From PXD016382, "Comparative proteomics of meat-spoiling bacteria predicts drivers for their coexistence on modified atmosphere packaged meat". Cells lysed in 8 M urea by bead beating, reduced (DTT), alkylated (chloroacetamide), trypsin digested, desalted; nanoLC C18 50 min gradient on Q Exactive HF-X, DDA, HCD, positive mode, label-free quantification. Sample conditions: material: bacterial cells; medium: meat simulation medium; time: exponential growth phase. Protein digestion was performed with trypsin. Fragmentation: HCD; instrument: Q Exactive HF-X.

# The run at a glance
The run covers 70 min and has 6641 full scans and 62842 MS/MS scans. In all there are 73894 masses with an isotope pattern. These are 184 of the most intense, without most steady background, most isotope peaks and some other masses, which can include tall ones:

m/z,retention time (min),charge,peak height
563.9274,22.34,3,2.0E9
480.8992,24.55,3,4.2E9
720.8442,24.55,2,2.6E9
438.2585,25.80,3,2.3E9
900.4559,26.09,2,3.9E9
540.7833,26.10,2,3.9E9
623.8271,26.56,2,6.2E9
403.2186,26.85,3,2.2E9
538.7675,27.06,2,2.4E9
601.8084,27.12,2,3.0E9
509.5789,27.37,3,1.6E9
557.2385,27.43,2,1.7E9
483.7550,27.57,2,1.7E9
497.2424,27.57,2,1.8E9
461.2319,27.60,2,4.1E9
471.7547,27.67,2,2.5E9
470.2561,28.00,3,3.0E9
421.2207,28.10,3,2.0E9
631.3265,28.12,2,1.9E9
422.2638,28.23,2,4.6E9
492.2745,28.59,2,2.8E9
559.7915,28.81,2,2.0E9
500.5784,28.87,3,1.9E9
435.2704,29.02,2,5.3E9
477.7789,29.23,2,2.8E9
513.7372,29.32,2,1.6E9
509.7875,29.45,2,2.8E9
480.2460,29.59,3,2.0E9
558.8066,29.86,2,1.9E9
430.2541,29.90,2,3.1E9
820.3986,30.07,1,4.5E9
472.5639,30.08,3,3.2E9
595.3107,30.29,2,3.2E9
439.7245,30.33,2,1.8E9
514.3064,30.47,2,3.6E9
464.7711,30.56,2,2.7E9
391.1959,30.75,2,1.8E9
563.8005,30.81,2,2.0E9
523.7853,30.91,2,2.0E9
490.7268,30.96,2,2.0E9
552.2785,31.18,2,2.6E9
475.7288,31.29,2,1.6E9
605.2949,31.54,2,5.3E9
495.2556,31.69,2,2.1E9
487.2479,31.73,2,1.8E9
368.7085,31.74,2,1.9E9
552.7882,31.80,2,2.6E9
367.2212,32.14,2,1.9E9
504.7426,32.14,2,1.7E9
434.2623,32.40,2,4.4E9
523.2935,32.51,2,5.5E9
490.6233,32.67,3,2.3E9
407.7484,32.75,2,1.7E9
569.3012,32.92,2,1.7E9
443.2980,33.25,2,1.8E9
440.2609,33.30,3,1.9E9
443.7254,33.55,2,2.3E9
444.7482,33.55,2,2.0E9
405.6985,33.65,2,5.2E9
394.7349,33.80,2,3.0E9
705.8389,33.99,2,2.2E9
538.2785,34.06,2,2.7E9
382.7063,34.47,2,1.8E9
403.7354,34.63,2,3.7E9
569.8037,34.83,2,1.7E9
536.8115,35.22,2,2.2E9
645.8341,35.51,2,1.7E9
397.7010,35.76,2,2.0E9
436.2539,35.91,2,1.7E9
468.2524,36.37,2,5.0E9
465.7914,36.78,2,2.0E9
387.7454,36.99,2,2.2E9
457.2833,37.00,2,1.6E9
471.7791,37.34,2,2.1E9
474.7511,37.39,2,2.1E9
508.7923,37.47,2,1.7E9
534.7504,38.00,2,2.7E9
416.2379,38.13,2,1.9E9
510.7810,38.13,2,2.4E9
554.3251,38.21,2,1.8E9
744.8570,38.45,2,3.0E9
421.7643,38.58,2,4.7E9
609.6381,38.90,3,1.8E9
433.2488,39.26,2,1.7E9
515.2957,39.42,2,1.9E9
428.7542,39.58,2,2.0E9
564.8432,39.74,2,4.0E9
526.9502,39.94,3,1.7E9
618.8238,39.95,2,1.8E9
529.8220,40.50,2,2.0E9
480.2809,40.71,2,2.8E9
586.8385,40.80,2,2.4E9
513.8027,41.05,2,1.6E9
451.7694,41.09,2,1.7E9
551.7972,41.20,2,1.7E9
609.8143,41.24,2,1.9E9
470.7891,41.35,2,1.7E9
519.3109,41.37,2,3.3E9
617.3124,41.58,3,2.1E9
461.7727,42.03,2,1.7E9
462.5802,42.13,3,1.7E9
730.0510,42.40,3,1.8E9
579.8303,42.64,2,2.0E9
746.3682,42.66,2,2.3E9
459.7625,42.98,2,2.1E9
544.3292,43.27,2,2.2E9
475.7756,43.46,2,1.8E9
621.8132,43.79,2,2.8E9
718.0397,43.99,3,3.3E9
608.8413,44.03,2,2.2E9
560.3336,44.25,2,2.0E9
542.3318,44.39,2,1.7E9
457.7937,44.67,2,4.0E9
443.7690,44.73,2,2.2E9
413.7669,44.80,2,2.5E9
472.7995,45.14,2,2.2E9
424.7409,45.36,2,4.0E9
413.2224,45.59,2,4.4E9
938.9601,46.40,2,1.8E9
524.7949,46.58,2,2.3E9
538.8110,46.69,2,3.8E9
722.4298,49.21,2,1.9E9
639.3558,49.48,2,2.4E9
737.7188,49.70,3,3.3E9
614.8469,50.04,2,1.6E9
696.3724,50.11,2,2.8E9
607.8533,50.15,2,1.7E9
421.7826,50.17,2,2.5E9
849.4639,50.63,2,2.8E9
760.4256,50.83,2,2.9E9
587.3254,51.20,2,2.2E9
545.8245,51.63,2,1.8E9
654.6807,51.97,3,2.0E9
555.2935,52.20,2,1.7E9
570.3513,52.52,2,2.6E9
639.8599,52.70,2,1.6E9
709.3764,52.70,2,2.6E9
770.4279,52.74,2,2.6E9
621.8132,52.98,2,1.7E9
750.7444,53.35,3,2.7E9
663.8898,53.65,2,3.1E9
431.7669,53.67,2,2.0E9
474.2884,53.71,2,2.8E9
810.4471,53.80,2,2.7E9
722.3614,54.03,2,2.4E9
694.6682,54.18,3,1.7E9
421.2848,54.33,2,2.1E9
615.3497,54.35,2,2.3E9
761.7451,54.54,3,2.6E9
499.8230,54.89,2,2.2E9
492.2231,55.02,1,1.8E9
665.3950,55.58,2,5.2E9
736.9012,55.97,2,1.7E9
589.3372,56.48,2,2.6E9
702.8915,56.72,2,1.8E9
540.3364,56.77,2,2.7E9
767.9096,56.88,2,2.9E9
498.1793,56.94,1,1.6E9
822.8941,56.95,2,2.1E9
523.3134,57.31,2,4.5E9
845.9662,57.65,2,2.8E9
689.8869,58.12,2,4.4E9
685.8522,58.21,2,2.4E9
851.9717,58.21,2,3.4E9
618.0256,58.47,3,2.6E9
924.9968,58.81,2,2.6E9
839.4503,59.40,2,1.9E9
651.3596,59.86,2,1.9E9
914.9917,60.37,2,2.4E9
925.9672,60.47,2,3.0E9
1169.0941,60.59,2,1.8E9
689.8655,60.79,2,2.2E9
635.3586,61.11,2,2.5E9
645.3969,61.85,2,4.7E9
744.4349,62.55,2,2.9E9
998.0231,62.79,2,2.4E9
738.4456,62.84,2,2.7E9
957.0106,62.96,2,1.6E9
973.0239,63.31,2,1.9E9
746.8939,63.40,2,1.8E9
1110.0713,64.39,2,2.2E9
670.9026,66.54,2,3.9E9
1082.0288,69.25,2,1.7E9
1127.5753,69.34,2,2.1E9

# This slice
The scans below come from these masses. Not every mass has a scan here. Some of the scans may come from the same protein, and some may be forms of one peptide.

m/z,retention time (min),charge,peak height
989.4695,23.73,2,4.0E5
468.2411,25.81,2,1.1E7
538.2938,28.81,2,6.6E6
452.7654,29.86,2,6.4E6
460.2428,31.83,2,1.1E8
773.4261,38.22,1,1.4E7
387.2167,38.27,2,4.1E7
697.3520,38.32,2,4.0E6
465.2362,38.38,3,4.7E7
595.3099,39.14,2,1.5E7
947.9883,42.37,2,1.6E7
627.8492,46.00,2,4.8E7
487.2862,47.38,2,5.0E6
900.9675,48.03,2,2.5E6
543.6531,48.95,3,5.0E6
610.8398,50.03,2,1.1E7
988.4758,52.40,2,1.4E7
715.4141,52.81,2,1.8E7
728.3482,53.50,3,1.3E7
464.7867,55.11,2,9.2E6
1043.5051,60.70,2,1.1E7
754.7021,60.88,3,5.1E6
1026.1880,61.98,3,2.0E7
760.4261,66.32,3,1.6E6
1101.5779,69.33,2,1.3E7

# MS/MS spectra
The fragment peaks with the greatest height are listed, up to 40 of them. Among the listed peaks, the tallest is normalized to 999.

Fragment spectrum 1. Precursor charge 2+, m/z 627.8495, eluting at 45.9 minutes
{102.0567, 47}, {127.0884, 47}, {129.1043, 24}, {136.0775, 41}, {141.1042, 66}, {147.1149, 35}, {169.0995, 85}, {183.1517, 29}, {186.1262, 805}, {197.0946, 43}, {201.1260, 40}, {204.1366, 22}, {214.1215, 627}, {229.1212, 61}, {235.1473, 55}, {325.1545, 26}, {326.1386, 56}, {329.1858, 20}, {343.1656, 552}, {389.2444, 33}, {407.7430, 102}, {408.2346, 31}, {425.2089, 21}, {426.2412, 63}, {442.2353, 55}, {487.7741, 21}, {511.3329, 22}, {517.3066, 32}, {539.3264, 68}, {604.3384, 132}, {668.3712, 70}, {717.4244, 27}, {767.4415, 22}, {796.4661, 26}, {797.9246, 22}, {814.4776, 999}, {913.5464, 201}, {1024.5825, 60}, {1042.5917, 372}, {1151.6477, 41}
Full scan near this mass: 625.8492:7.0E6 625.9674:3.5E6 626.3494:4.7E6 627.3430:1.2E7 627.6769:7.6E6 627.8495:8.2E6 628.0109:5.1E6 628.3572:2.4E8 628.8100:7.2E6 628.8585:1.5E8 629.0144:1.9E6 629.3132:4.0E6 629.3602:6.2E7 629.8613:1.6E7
Proposed sequence: YVQQAIEYLK
Reliability: toss-up, 60%
Protein: Phage protein (RAK27_12045, A0AAW9K823), if the peptide is right
Ions assigned:
  136.0775 immonium Y
  147.1149 y1
  235.1473 a2
  487.7741 y8-H2O²⁺

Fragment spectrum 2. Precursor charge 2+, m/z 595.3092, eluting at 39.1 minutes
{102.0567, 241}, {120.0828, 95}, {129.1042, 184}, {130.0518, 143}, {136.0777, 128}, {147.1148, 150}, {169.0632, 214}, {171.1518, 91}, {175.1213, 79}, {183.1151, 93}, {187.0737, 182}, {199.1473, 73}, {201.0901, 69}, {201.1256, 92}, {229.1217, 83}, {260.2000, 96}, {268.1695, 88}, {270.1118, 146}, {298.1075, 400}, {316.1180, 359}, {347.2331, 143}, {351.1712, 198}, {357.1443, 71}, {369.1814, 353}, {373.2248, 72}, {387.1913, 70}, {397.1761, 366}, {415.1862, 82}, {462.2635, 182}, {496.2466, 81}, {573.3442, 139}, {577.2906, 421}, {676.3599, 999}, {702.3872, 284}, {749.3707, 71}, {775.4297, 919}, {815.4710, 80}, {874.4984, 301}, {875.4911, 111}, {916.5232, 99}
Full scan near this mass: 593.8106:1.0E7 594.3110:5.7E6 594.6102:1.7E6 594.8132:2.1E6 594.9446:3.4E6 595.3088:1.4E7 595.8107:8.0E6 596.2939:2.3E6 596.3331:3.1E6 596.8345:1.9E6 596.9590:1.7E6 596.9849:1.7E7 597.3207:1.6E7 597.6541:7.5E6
Proposed sequence: EGEVVVDDSLK
Reliability: near certain, 99%
Protein: Putative hemin transport system permease protein HrtB (RAK27_12805, A0AAW9K1C8)
Ions assigned:
  102.0567 a1
  129.1042 y1-H2O
  147.1148 y1
  169.0632 b2-H2O
  171.1518 VV-CO internal
  183.1151 SL-H2O internal
  187.0737 b2
  199.1473 VV internal
  201.1256 SL internal
  229.1217 EV internal
  260.2000 y2
  298.1075 b3-H2O
  316.1180 b3
  347.2331 y3
  387.1913 a4
  397.1761 b4-H2O
  415.1862 b4
  462.2635 y4
  496.2466 b5-H2O
  577.2906 y5
  676.3599 y6
  775.4297 y7
  874.4984 y8

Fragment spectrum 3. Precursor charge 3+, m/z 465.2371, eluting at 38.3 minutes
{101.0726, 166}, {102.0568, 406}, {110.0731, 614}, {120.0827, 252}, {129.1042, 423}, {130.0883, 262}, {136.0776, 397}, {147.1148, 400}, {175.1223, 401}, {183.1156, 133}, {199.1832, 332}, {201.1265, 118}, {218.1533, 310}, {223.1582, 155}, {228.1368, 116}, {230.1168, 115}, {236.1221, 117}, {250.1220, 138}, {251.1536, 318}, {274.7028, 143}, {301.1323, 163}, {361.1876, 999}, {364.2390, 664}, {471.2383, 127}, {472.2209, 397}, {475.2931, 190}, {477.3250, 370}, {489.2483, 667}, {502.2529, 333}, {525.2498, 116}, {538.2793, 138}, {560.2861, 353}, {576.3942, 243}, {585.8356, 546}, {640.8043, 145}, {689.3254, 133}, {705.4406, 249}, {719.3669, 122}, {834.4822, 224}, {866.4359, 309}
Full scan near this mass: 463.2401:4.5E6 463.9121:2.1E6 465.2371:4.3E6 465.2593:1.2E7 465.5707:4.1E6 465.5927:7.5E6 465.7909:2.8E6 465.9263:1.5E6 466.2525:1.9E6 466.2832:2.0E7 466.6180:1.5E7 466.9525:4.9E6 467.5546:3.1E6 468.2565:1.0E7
Proposed sequence: LNYHFEDSAVAK
Reliability: near certain, 99%
Protein: Phage protein (RAK27_12045, A0AAW9K823)
Ions assigned:
  102.0568 immonium E
  110.0731 immonium H
  120.0827 immonium F
  129.1042 y1-H2O
  130.0883 y1-NH3
  136.0776 immonium Y
  147.1148 y1
  201.1265 y2-NH3
  218.1533 y2
  228.1368 b2
  475.2931 y5
  502.2529 y9²⁺
  640.8043 y11²⁺
  719.3669 y7
  866.4359 y8

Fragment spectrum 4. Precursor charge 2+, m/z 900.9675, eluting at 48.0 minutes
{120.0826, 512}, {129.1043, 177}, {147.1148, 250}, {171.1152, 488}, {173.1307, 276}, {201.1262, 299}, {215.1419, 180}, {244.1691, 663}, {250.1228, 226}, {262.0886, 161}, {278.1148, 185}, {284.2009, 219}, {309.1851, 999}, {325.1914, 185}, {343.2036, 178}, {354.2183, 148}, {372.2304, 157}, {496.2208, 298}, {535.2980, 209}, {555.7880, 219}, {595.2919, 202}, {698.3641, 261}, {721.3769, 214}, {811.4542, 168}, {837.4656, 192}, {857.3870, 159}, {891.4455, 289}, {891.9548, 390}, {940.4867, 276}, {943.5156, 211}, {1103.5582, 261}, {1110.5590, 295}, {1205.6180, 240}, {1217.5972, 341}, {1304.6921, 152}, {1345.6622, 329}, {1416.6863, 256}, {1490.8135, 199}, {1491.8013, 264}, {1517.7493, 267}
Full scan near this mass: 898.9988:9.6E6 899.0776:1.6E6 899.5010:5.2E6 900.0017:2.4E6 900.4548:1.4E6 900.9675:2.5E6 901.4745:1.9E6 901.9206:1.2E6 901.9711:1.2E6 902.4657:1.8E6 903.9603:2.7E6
Proposed sequence: VAITAQNYELYYQPK
Reliability: very likely, 90%
Protein: EAL domain-containing protein (RAK27_01445, A0AAW9K4R6)
Ions assigned:
  129.1043 y1-H2O
  147.1148 y1
  171.1152 b2
  244.1691 y2
  284.2009 b3
  354.2183 y3-H2O
  372.2304 y3
  535.2980 y4
  698.3641 y5
  811.4542 y6
  891.9548 prec-H2O²⁺
  940.4867 y7
  1103.5582 y8
  1217.5972 y9
  1345.6622 y10
  1416.6863 y11
  1517.7493 y12
Likely interfering peptide: ESAAHVDFPLTDQELK (2+, m/z 900.46): b5 496.2208, b6 595.2919, b8 857.3870, y10 1205.6180, y11 1304.6921

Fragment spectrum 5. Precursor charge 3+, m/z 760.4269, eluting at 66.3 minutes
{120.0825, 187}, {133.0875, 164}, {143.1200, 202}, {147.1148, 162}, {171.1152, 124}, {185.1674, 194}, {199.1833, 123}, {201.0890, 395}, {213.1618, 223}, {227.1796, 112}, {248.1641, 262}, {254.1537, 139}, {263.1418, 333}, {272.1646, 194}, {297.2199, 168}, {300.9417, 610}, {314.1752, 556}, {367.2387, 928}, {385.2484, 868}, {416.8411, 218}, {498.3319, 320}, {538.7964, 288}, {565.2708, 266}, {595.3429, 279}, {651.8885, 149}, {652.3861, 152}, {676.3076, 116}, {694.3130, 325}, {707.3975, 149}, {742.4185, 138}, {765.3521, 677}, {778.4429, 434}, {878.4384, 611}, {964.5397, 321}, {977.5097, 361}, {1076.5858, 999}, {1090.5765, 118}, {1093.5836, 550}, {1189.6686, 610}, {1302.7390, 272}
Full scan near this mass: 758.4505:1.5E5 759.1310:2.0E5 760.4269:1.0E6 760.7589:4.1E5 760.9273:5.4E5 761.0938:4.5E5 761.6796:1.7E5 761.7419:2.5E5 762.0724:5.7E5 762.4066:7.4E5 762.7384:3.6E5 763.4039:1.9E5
Proposed sequence: AVIQLAHDLDILVLAEGMETK
Reliability: near certain, 99%
Protein: EAL domain-containing protein (RAK27_01445, A0AAW9K4R6)
Ions assigned:
  143.1200 a2
  147.1148 y1
  171.1152 b2
  185.1674 VI-CO internal
  199.1833 IL-CO internal
  201.0890 AE internal
  213.1618 VI internal
  227.1796 IL internal
  248.1641 y2
  314.1752 LAE internal
  538.7964 b10²⁺
  565.2708 y5
  595.3429 b11²⁺
  651.8885 b12²⁺
  652.3861 b12²⁺ iso1
  676.3076 y6-H2O
  694.3130 y6
  707.3975 y13-H2O²⁺
  765.3521 y7
  878.4384 y8
  977.5097 y9
  1076.5858 b10
  1189.6686 b11
  1302.7390 b12

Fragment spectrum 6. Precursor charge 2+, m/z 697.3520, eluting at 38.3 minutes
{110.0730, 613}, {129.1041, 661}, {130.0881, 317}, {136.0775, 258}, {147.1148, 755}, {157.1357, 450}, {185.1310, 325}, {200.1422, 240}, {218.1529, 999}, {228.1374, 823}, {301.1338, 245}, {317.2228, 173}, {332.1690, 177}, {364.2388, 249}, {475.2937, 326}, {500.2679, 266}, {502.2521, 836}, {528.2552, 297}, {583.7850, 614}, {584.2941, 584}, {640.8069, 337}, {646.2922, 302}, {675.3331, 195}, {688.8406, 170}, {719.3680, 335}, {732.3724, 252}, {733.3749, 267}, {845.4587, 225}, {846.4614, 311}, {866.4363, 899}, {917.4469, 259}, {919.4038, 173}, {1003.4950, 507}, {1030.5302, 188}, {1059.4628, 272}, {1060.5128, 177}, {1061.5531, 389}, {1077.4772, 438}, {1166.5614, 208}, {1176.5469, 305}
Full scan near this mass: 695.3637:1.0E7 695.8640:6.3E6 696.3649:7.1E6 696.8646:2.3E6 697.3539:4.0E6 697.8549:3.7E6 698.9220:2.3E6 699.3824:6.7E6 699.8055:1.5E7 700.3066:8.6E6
The same neutral mass as scan 3, at another charge and at about the same time. Recurring here: that scan's b2, y1, y2, y5, y7, y8, y9²⁺ and y11²⁺.
Proposed sequence: LNYHFEDSAVAK
Reliability: near certain, 99%
Protein: Phage protein (RAK27_12045, A0AAW9K823)
Ions assigned:
  110.0730 immonium H
  129.1041 y1-H2O
  130.0881 y1-NH3
  136.0775 immonium Y
  147.1148 y1
  200.1422 a2
  218.1529 y2
  228.1374 b2
  301.1338 YH internal
  317.2228 y3
  475.2937 y5
  502.2521 y9²⁺
  583.7850 y10²⁺
  640.8069 y11²⁺
  675.3331 b5
  688.8406 prec-NH3²⁺
  719.3680 y7
  866.4363 y8
  919.4038 b7
  1003.4950 y9
  1059.4628 b9-H2O
  1077.4772 b9
  1166.5614 y10
  1176.5469 b10

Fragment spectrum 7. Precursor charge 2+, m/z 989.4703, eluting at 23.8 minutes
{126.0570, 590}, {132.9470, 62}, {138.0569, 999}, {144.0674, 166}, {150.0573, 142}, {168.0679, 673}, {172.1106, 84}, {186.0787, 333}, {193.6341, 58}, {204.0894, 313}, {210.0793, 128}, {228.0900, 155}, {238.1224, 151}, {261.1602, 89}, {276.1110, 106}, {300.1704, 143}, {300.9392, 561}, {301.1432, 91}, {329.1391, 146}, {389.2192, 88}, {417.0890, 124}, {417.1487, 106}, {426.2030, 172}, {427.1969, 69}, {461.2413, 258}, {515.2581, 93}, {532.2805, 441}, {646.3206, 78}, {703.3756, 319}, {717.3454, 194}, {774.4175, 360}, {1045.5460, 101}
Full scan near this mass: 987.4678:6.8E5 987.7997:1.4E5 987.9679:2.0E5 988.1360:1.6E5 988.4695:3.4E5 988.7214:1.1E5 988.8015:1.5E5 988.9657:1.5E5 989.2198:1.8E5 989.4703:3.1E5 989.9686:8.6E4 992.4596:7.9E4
Proposed sequence: none found

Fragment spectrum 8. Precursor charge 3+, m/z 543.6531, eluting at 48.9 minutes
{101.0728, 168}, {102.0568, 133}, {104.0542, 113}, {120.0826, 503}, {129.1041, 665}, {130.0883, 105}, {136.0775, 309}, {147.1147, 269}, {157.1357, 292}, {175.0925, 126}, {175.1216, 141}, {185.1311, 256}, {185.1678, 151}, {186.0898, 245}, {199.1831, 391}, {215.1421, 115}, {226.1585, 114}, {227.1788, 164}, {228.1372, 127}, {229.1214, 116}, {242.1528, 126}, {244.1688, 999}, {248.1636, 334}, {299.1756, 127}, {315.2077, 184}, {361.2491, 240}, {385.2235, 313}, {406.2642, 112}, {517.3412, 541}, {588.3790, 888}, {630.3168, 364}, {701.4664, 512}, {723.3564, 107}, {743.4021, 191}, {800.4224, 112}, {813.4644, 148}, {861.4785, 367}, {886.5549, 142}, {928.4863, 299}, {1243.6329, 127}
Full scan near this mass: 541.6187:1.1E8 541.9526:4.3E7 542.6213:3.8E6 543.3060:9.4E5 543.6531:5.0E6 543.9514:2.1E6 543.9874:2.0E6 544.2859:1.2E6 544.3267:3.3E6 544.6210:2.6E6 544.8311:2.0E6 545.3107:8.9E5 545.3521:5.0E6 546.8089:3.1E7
Proposed sequence: AKETAELGQLAGVITK
Reliability: near certain, 99%
Protein: Putative hemin transport system permease protein HrtB (RAK27_12805, A0AAW9K1C8)
Ions assigned:
  101.0728 immonium Q
  102.0568 immonium E
  129.1041 y1-H2O
  130.0883 y1-NH3
  147.1147 y1
  228.1372 AGV internal
  242.1528 LAG internal
  248.1636 y2
  299.1756 LGQ internal
  361.2491 y3
  406.2642 y8-H2O²⁺
  517.3412 y5
  588.3790 y6
  630.3168 b6
  701.4664 y7
  743.4021 b7
  800.4224 b8
  886.5549 y9
  928.4863 b9

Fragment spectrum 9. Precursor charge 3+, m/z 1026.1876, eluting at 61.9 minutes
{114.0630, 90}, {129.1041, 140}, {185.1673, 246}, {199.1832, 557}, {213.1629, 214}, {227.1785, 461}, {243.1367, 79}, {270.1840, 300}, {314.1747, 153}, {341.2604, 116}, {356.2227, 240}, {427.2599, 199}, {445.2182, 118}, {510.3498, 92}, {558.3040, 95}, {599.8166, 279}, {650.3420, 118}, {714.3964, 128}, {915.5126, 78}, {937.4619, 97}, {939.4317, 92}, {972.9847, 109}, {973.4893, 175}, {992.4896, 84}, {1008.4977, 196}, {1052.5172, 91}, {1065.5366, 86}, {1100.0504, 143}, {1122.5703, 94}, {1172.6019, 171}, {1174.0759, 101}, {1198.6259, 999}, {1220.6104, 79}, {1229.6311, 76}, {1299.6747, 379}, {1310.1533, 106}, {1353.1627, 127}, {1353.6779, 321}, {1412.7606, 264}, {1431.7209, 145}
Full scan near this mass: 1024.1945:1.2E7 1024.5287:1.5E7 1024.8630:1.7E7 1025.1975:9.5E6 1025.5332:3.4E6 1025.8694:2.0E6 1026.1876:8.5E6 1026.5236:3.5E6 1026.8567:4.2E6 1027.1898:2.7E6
Proposed sequence: ILEAMGVDYIDESEVLTPADEEFHLLK
Reliability: very likely, 90%
Protein: Pyridoxal 5'-phosphate synthase subunit PdxS (pdxS, A0AAW9K287)
Ions assigned:
  129.1041 y1-H2O
  185.1673 VL-CO internal
  199.1832 a2
  213.1629 VL internal
  227.1785 b2
  243.1367 LE internal
  314.1747 LEA internal
  356.2227 b3
  427.2599 b4
  445.2182 LEAM internal
  510.3498 y4
  558.3040 b5
  599.8166 y10²⁺
  650.3420 y11²⁺
  714.3964 b7
  915.5126 y7
  992.4896 b9
  1198.6259 y10
  1220.6104 b11
  1299.6747 y11
  1412.7606 y12

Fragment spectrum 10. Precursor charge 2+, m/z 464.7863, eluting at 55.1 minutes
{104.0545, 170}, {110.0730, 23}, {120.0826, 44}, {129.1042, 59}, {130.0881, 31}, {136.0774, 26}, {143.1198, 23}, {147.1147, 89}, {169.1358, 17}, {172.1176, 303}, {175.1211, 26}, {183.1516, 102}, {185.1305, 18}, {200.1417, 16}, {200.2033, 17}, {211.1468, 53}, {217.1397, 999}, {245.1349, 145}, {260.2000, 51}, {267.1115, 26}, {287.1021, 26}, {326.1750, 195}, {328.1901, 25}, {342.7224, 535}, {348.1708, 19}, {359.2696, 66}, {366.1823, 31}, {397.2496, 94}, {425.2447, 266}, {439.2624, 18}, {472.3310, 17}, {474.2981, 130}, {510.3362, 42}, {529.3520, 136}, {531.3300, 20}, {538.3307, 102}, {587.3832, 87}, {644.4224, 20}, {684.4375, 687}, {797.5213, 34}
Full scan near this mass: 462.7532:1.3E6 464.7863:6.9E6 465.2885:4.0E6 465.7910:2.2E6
Proposed sequence: MLPIDVLK
Reliability: near certain, 99%
Protein: EAL domain-containing protein (RAK27_01445, A0AAW9K4R6)
Ions assigned:
  104.0545 immonium M
  129.1042 y1-H2O
  130.0881 y1-NH3
  147.1147 y1
  183.1516 LP-CO internal
  211.1468 LP internal
  217.1397 a2
  245.1349 b2
  260.2000 y2
  326.1750 PID internal
  328.1901 IDV internal
  342.7224 y6²⁺
  359.2696 y3
  425.2447 PIDV internal
  439.2624 LPID internal
  474.2981 y4
  538.3307 PIDVL internal
  587.3832 y5
  684.4375 y6
  797.5213 y7

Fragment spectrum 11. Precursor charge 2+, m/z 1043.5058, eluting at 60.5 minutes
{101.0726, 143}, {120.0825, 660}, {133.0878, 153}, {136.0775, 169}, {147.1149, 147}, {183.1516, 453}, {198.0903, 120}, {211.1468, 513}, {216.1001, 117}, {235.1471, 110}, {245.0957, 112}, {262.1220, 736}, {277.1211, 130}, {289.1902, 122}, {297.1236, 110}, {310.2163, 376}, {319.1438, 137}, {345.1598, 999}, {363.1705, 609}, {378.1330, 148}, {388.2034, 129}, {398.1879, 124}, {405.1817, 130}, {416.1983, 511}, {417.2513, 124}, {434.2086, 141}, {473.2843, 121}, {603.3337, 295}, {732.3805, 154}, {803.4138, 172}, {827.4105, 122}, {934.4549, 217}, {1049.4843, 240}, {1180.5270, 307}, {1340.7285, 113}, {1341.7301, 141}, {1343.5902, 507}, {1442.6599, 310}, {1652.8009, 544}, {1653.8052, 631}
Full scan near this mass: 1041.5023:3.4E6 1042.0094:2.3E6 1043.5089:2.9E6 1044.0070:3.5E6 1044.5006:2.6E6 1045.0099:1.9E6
Proposed sequence: FNTAPIVYMDMAEWQAAK
Reliability: near certain, 99%
Protein: Putative hemin transport system permease protein HrtB (RAK27_12805, A0AAW9K1C8)
Ions assigned:
  101.0726 immonium Q
  120.0825 immonium F
  136.0775 immonium Y
  147.1149 y1
  183.1516 PI-CO internal
  198.0903 NT-H2O internal
  211.1468 PI internal
  216.1001 NT internal
  245.0957 b2-NH3
  262.1220 b2
  289.1902 y3
  310.2163 PIV internal
  345.1598 b3-H2O
  363.1705 b3
  416.1983 b4-H2O
  417.2513 y4
  434.2086 b4
  473.2843 PIVY internal
  603.3337 y5
  732.3805 y6
  803.4138 y7
  934.4549 y8
  1049.4843 y9
  1180.5270 y10
  1343.5902 y11
  1442.6599 y12
  1652.8009 y14
  1653.8052 y14 iso1

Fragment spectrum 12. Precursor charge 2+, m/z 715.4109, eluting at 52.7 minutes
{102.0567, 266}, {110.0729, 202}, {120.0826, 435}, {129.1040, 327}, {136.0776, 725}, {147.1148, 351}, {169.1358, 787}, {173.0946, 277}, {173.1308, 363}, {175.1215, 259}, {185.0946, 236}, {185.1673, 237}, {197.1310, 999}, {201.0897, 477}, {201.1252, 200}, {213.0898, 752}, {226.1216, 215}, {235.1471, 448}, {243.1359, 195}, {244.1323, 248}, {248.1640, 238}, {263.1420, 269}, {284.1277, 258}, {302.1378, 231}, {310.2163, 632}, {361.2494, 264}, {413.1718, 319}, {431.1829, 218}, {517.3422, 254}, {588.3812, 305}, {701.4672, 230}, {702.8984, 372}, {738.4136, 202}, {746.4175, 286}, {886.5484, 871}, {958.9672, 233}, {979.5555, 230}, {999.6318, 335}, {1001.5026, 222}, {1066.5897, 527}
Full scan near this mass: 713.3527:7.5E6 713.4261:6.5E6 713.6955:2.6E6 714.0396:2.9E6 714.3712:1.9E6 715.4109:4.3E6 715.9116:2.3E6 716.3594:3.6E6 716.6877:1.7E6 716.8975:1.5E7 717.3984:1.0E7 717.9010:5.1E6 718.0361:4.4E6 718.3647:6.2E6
Against scan 8, this peptide measures about 199.13 Da lighter. Shared peaks include that scan's y1, y2, y3, y5, y6, y7 and y9. Shifted by that mass: that scan's b6 to 431.1829 (b4 here).
Proposed sequence: ETAELGQLAGVITK
Reliability: near certain, 99%
Protein: Putative hemin transport system permease protein HrtB (RAK27_12805, A0AAW9K1C8)
Ions assigned:
  102.0567 a1
  129.1040 y1-H2O
  147.1148 y1
  213.0898 b2-H2O
  248.1640 y2
  284.1277 b3-H2O
  302.1378 b3
  361.2494 y3
  413.1718 b4-H2O
  431.1829 b4
  517.3422 y5
  588.3812 y6
  701.4672 y7
  886.5484 y9
  999.6318 y10

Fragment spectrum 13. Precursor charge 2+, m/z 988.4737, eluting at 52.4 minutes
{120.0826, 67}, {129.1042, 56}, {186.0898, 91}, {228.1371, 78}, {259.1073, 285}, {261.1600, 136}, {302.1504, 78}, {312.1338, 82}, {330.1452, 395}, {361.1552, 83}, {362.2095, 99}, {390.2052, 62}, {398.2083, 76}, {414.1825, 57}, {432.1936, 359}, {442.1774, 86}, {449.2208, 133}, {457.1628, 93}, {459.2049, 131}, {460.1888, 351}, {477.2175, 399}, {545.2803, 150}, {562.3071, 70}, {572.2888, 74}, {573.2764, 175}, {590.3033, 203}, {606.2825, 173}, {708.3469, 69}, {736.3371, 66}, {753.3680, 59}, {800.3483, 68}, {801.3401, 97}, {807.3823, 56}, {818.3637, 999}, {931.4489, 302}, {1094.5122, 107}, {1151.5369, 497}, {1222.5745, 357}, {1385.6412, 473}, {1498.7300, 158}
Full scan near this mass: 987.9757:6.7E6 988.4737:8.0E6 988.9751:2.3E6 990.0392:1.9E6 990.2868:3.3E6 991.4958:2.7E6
Proposed sequence: SGNAFIYAGYLPDEDTNK picked at isotope +1
Reliability: near certain, 99%
Protein: Phage protein (RAK27_12045, A0AAW9K823)
Ions assigned:
  120.0826 immonium F
  129.1042 y1-H2O
  186.0898 NA internal
  259.1073 b3
  261.1600 y2
  302.1504 a4
  312.1338 b4-H2O
  330.1452 b4
  362.2095 y3
  449.2208 a5
  457.1628 PDED internal
  459.2049 b5-H2O
  460.1888 b5-NH3
  477.2175 b5
  562.3071 a6
  572.2888 b6-H2O
  573.2764 b6-NH3
  590.3033 b6
  606.2825 y5
  736.3371 b7-NH3
  753.3680 b7
  800.3483 y7-H2O
  801.3401 y7-NH3
  807.3823 b8-NH3
  818.3637 y7
  931.4489 y8
  1094.5122 y9
  1151.5369 y10
  1222.5745 y11
  1385.6412 y12
  1498.7300 y13

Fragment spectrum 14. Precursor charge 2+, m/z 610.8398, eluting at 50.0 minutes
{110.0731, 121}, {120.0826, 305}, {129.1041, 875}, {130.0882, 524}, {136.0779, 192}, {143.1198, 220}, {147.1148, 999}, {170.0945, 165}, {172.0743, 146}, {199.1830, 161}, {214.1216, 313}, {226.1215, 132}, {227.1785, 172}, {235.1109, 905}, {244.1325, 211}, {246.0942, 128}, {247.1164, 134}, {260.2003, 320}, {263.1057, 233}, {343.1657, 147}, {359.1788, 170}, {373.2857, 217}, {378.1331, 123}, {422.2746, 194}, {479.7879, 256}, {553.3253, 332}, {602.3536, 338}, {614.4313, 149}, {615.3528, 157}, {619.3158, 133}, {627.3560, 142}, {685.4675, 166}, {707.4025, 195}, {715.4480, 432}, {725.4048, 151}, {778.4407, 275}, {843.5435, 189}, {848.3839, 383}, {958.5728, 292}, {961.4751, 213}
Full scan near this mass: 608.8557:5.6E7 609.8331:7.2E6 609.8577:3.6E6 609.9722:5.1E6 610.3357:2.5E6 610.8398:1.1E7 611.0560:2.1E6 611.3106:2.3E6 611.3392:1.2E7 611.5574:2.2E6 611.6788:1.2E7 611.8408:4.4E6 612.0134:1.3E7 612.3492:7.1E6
Proposed sequence: ENRAETFLLK
Reliability: toss-up, 50%
Ions assigned:
  120.0826 immonium F
  129.1041 y1-H2O
  130.0882 y1-NH3
  147.1148 y1
  260.2003 y2
  373.2857 y3

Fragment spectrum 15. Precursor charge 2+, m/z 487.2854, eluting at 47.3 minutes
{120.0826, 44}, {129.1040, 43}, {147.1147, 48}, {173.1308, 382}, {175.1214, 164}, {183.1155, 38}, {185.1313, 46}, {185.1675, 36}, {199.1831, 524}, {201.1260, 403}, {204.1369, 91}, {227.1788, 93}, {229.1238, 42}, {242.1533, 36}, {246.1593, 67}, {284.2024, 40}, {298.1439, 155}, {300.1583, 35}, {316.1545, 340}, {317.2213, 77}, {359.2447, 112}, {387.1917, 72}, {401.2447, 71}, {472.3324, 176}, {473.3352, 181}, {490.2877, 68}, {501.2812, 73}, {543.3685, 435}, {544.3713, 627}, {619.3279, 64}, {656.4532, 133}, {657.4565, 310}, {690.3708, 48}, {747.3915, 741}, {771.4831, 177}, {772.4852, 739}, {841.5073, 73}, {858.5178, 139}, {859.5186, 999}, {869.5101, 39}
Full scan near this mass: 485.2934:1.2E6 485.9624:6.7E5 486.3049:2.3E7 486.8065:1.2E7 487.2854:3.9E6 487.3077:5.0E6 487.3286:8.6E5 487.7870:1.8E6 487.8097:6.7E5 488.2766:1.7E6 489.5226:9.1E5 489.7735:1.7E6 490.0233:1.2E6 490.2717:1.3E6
Proposed sequence: LIGAEALMR
Reliability: very likely, 95%
Protein: EAL domain-containing protein (RAK27_01445, A0AAW9K4R6)
Ions assigned:
  175.1214 y1
  199.1831 a2
  227.1788 b2
  242.1533 IGA internal
  284.2024 b3
  490.2877 y4
  619.3279 y5
  690.3708 y6
  747.3915 y7
Likely interfering peptide: ISDIALIAR (2+, m/z 486.30): b2 201.1260, y2 246.1593, b3 316.1545, y3 359.2447, y4 472.3324, y5 543.3685, y6 656.4532, y7 771.4831, y8 858.5178

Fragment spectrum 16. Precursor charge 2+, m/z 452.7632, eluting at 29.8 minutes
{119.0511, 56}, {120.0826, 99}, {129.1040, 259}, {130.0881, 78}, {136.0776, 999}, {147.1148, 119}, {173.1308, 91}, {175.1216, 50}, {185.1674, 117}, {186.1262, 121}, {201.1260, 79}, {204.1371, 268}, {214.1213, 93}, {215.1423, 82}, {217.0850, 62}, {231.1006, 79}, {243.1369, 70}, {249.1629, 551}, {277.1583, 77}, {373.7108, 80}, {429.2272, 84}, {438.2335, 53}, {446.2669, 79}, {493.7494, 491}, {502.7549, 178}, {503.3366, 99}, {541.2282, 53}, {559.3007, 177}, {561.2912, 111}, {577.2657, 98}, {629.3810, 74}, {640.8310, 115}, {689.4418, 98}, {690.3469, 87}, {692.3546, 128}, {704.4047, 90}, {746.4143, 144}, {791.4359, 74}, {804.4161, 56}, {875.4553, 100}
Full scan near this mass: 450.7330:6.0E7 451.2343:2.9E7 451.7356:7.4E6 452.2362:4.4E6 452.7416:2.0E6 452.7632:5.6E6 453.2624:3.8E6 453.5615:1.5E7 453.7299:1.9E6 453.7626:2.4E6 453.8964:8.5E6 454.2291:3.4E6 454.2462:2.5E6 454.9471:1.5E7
Proposed sequence: LSTNGATLK
Reliability: toss-up, 55%
Protein: Putative hemin transport system permease protein HrtB (RAK27_12805, A0AAW9K1C8), if the peptide is right
Ions assigned:
  130.0881 y1-NH3
  147.1148 y1
  173.1308 a2
  201.1260 b2
  704.4047 y7
  791.4359 y8

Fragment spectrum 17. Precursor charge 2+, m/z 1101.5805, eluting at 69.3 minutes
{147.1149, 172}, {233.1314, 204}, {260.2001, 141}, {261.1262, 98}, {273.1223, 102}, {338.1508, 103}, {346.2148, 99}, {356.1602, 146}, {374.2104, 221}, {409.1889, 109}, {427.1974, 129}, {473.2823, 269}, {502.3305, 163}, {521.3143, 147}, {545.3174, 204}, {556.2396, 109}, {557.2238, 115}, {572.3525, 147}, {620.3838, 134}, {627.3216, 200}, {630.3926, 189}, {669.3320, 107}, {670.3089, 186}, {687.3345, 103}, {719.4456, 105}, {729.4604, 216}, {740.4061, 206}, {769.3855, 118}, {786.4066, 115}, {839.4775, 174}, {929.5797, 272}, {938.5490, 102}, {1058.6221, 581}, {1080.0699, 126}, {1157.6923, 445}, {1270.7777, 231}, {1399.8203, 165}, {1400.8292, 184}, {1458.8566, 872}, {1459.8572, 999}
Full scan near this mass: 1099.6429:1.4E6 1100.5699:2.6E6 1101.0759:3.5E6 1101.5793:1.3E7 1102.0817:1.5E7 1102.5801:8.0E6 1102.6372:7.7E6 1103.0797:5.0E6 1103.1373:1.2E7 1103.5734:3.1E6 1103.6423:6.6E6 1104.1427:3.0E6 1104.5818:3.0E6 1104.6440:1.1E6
Proposed sequence: MADPTIVEEVMAAVSIPVMAK
Reliability: toss-up, 60%
Protein: Pyridoxal 5'-phosphate synthase subunit PdxS (pdxS, A0AAW9K287), if the peptide is right
Ions assigned:
  147.1149 y1
  545.3174 y5

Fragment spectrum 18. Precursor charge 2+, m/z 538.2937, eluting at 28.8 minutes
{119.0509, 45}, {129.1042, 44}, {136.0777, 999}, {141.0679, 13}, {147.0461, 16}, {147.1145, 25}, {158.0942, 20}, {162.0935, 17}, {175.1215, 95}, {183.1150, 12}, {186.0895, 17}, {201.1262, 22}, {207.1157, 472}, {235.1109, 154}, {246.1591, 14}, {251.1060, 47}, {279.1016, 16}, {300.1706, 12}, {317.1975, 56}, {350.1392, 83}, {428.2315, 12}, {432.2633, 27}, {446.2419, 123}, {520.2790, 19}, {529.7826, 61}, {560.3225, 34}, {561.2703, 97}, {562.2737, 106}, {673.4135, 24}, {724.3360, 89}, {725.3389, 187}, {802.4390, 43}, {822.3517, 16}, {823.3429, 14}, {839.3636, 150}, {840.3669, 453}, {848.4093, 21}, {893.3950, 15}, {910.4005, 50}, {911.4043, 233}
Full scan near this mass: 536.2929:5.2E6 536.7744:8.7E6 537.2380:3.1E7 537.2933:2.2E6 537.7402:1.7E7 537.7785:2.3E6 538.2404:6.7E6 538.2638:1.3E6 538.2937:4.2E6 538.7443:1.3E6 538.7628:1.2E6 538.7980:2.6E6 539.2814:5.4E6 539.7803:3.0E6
Proposed sequence: RIGEGASMVR
Reliability: toss-up, 60%
Protein: Pyridoxal 5'-phosphate synthase subunit PdxS (pdxS, A0AAW9K287), if the peptide is right
Ions assigned:
  158.0942 y1-NH3
  175.1215 y1
  529.7826 prec-NH3²⁺

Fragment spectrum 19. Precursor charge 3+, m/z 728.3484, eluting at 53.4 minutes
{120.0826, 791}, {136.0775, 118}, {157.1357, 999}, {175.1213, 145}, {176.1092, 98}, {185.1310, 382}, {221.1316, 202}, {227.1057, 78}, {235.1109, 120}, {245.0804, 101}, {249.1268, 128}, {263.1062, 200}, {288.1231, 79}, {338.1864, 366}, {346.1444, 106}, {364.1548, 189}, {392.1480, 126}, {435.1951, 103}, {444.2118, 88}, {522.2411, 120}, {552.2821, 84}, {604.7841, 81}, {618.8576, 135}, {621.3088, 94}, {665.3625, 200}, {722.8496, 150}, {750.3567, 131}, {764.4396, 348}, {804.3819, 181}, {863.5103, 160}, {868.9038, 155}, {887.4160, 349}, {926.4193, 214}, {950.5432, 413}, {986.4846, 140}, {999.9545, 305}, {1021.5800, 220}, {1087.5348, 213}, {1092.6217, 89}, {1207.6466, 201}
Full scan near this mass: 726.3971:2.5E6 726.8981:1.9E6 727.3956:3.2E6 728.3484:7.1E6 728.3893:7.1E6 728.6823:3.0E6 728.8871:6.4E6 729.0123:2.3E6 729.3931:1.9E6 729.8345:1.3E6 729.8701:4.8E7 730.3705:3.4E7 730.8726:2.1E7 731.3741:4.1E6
Proposed sequence: AIFDEYDELTVHEVSMER
Reliability: near certain, 99%
Protein: Phage protein (RAK27_12045, A0AAW9K823)
Ions assigned:
  120.0826 immonium F
  136.0775 immonium Y
  157.1357 a2
  175.1213 y1
  185.1310 b2
  235.1109 FD-CO internal
  245.0804 DE internal
  263.1062 FD internal
  392.1480 FDE internal
  444.2118 y7²⁺
  522.2411 y4
  621.3088 y5
  722.8496 y12²⁺
  750.3567 y6
  804.3819 y13²⁺
  868.9038 y14²⁺
  887.4160 y7
  926.4193 y15²⁺
  986.4846 y8
  999.9545 y16²⁺
  1087.5348 y9
Likely interfering peptide: FTDAASVVIVDYR (2+, m/z 728.39): b2 249.1268, y2 338.1864, b3 364.1548, b4 435.1951, y4 552.2821, y6 764.4396, y7 863.5103, y8 950.5432, y9 1021.5800, y10 1092.6217, y11 1207.6466

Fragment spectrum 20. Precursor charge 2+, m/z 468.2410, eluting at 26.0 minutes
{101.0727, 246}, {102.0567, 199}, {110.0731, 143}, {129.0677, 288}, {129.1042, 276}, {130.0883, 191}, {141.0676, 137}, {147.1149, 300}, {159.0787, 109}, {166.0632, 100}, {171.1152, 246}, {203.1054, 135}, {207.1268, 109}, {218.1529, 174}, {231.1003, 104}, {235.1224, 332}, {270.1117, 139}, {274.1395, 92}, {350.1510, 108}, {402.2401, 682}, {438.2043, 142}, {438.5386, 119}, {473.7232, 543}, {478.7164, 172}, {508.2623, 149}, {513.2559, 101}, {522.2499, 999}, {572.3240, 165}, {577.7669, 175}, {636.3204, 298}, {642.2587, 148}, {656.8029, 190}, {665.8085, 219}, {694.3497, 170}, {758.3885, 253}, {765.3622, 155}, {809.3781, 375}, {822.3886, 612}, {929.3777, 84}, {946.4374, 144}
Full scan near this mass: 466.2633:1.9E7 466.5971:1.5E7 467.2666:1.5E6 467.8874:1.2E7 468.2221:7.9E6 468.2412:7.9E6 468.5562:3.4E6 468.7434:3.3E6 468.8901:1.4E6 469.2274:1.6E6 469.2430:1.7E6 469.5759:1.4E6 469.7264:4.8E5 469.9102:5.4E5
Proposed sequence: IGEGASM[+15.9949]VR
Reliability: near certain, 99%
Protein: Pyridoxal 5'-phosphate synthase subunit PdxS (pdxS, A0AAW9K287)
Ions assigned:
  102.0567 immonium E
  171.1152 b2
  508.2623 y4
  572.3240 y6-CH4SO
  636.3204 y6
  758.3885 y8-CH4SO
  765.3622 y7
  822.3886 y8

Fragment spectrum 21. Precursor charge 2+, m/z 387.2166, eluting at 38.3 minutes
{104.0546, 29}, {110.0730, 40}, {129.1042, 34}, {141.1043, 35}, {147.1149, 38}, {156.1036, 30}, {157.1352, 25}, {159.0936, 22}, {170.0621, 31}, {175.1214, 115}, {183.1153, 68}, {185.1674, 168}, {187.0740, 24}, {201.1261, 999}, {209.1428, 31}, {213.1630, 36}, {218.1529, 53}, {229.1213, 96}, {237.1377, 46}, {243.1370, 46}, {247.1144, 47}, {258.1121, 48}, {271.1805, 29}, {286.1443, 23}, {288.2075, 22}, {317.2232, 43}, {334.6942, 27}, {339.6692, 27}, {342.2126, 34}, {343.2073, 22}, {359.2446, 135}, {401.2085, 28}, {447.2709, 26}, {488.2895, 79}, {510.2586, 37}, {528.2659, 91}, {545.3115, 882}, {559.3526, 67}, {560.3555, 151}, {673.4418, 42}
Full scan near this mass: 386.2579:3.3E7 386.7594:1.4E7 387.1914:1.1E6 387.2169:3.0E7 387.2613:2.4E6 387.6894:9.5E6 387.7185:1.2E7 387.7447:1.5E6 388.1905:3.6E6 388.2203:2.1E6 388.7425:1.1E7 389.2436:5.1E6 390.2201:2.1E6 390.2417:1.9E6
Proposed sequence: DLGEALR
Reliability: near certain, 98%
Protein: Pyridoxal 5'-phosphate synthase subunit PdxS (pdxS, A0AAW9K287)
Ions assigned:
  175.1214 y1
  187.0740 GE internal
  201.1261 a2
  229.1213 b2
  258.1121 GEA internal
  271.1805 y2-NH3
  286.1443 b3
  288.2075 y2
  359.2446 y3
  488.2895 y4
  545.3115 y5

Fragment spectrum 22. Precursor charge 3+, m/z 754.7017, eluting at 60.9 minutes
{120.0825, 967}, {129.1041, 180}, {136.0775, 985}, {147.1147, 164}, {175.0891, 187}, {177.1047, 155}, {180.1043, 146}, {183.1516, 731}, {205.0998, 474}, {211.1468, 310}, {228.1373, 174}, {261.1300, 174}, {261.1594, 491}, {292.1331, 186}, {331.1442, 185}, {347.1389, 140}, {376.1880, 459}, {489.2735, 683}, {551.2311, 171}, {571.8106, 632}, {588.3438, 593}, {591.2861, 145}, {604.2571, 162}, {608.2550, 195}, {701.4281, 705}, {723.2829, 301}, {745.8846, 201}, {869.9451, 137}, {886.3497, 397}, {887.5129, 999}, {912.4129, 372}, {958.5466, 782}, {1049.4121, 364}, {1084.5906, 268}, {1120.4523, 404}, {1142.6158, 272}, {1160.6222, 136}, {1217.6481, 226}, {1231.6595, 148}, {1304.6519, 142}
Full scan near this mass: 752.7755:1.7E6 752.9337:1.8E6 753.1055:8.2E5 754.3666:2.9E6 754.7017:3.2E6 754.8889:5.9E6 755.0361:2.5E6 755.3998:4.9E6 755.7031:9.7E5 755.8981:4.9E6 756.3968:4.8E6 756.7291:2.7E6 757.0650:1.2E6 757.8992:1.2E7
Proposed sequence: YGNGMWSIYMSHGGLEAIFK picked at isotope +1
Reliability: toss-up, 40%
Protein: Phage protein (RAK27_12045, A0AAW9K823), if the peptide is right
Ions assigned:
  120.0825 immonium F
  136.0775 immonium Y
  147.1147 y1
  869.9451 y15²⁺

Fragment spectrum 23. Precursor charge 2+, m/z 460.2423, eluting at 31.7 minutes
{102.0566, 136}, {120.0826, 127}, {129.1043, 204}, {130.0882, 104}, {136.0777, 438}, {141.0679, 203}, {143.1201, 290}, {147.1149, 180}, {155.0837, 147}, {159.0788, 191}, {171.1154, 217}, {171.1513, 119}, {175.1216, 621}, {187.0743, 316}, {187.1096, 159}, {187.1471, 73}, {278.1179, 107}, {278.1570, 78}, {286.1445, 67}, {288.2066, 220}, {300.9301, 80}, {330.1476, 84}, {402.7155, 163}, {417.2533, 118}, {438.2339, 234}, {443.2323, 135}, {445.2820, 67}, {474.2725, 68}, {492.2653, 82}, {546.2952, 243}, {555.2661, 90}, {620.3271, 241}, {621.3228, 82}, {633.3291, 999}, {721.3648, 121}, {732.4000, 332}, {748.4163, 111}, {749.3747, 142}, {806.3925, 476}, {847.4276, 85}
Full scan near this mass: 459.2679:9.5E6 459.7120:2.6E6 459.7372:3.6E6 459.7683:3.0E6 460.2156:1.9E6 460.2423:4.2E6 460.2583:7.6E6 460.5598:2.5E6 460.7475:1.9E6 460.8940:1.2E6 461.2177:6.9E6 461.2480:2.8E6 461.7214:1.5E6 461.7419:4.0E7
Against scan 20, the neutral mass is about 16.00 Da lighter. The peaks in common include scan 20's b2. Shifted by that mass: that scan's y4 to 492.2653, y6 to 620.3271, y7 to 749.3747, y8 to 806.3925.
Proposed sequence: IGEGASMVR
Reliability: near certain, 99%
Protein: Pyridoxal 5'-phosphate synthase subunit PdxS (pdxS, A0AAW9K287)
Ions assigned:
  102.0566 immonium E
  143.1201 a2
  171.1154 b2
  175.1216 y1
  492.2653 y4
  620.3271 y6
  749.3747 y7
  806.3925 y8

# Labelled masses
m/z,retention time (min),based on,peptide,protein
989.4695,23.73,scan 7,unlabelled,-
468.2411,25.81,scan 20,IGEGASM[+15.9949]VR,pdxS
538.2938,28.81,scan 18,RIGEGASMVR (uncertain),"pdxS, if the peptide is right"
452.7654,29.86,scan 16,LSTNGATLK (uncertain),"Putative hemin transport system permease protein HrtB (A0AAW9K1C8), if the peptide is right"
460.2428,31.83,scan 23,IGEGASMVR,pdxS
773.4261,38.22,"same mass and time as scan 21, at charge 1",DLGEALR,pdxS
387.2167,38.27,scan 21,DLGEALR,pdxS
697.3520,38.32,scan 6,LNYHFEDSAVAK,Phage protein (A0AAW9K823)
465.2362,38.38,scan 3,LNYHFEDSAVAK,Phage protein (A0AAW9K823)
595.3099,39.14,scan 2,EGEVVVDDSLK,Putative hemin transport system permease protein HrtB (A0AAW9K1C8)
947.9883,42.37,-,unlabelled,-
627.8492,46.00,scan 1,YVQQAIEYLK (uncertain),"Phage protein (A0AAW9K823), if the peptide is right"
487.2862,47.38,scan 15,LIGAEALMR,EAL domain-containing protein (A0AAW9K4R6)
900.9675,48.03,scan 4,VAITAQNYELYYQPK,EAL domain-containing protein (A0AAW9K4R6)
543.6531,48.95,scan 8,AKETAELGQLAGVITK,Putative hemin transport system permease protein HrtB (A0AAW9K1C8)
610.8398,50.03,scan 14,ENRAETFLLK (only a guess),-
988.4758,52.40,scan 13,SGNAFIYAGYLPDEDTNK picked at isotope +1,Phage protein (A0AAW9K823)
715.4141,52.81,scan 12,ETAELGQLAGVITK,Putative hemin transport system permease protein HrtB (A0AAW9K1C8)
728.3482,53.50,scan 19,AIFDEYDELTVHEVSMER,Phage protein (A0AAW9K823)
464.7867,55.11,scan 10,MLPIDVLK,EAL domain-containing protein (A0AAW9K4R6)
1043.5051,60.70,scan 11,FNTAPIVYMDMAEWQAAK,Putative hemin transport system permease protein HrtB (A0AAW9K1C8)
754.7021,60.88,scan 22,YGNGMWSIYMSHGGLEAIFK picked at isotope +1 (only a guess),"Phage protein (A0AAW9K823), if the peptide is right"
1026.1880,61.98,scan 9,ILEAMGVDYIDESEVLTPADEEFHLLK,pdxS
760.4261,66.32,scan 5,AVIQLAHDLDILVLAEGMETK,EAL domain-containing protein (A0AAW9K4R6)
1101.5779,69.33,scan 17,MADPTIVEEVMAAVSIPVMAK (uncertain),"pdxS, if the peptide is right"

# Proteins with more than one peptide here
- Scans 2, 8, 11 and 12: 4 peptides of Putative hemin transport system permease protein HrtB (RAK27_12805, A0AAW9K1C8). These scans cover residues 80-95, 128-138 and 168-185 of its 358 residues. Scan 16 may belong here too.
- Scans 3, 6, 13 and 19: 3 peptides of Phage protein (RAK27_12045, A0AAW9K823). These scans cover residues 9-38 and 49-66 of its 152 residues. Scans 1 and 22 may belong here too.
- Scans 4, 5, 10 and 15: 4 peptides of EAL domain-containing protein (RAK27_01445, A0AAW9K4R6). These scans cover residues 8-22, 30-38, 167-174 and 195-215 of its 252 residues.
- Scans 9, 20, 21 and 23: 3 peptides of Pyridoxal 5'-phosphate synthase subunit PdxS (pdxS, A0AAW9K287). These scans cover residues 94-120, 133-139 and 141-149 of its 296 residues. Scans 17 and 18 may belong here too.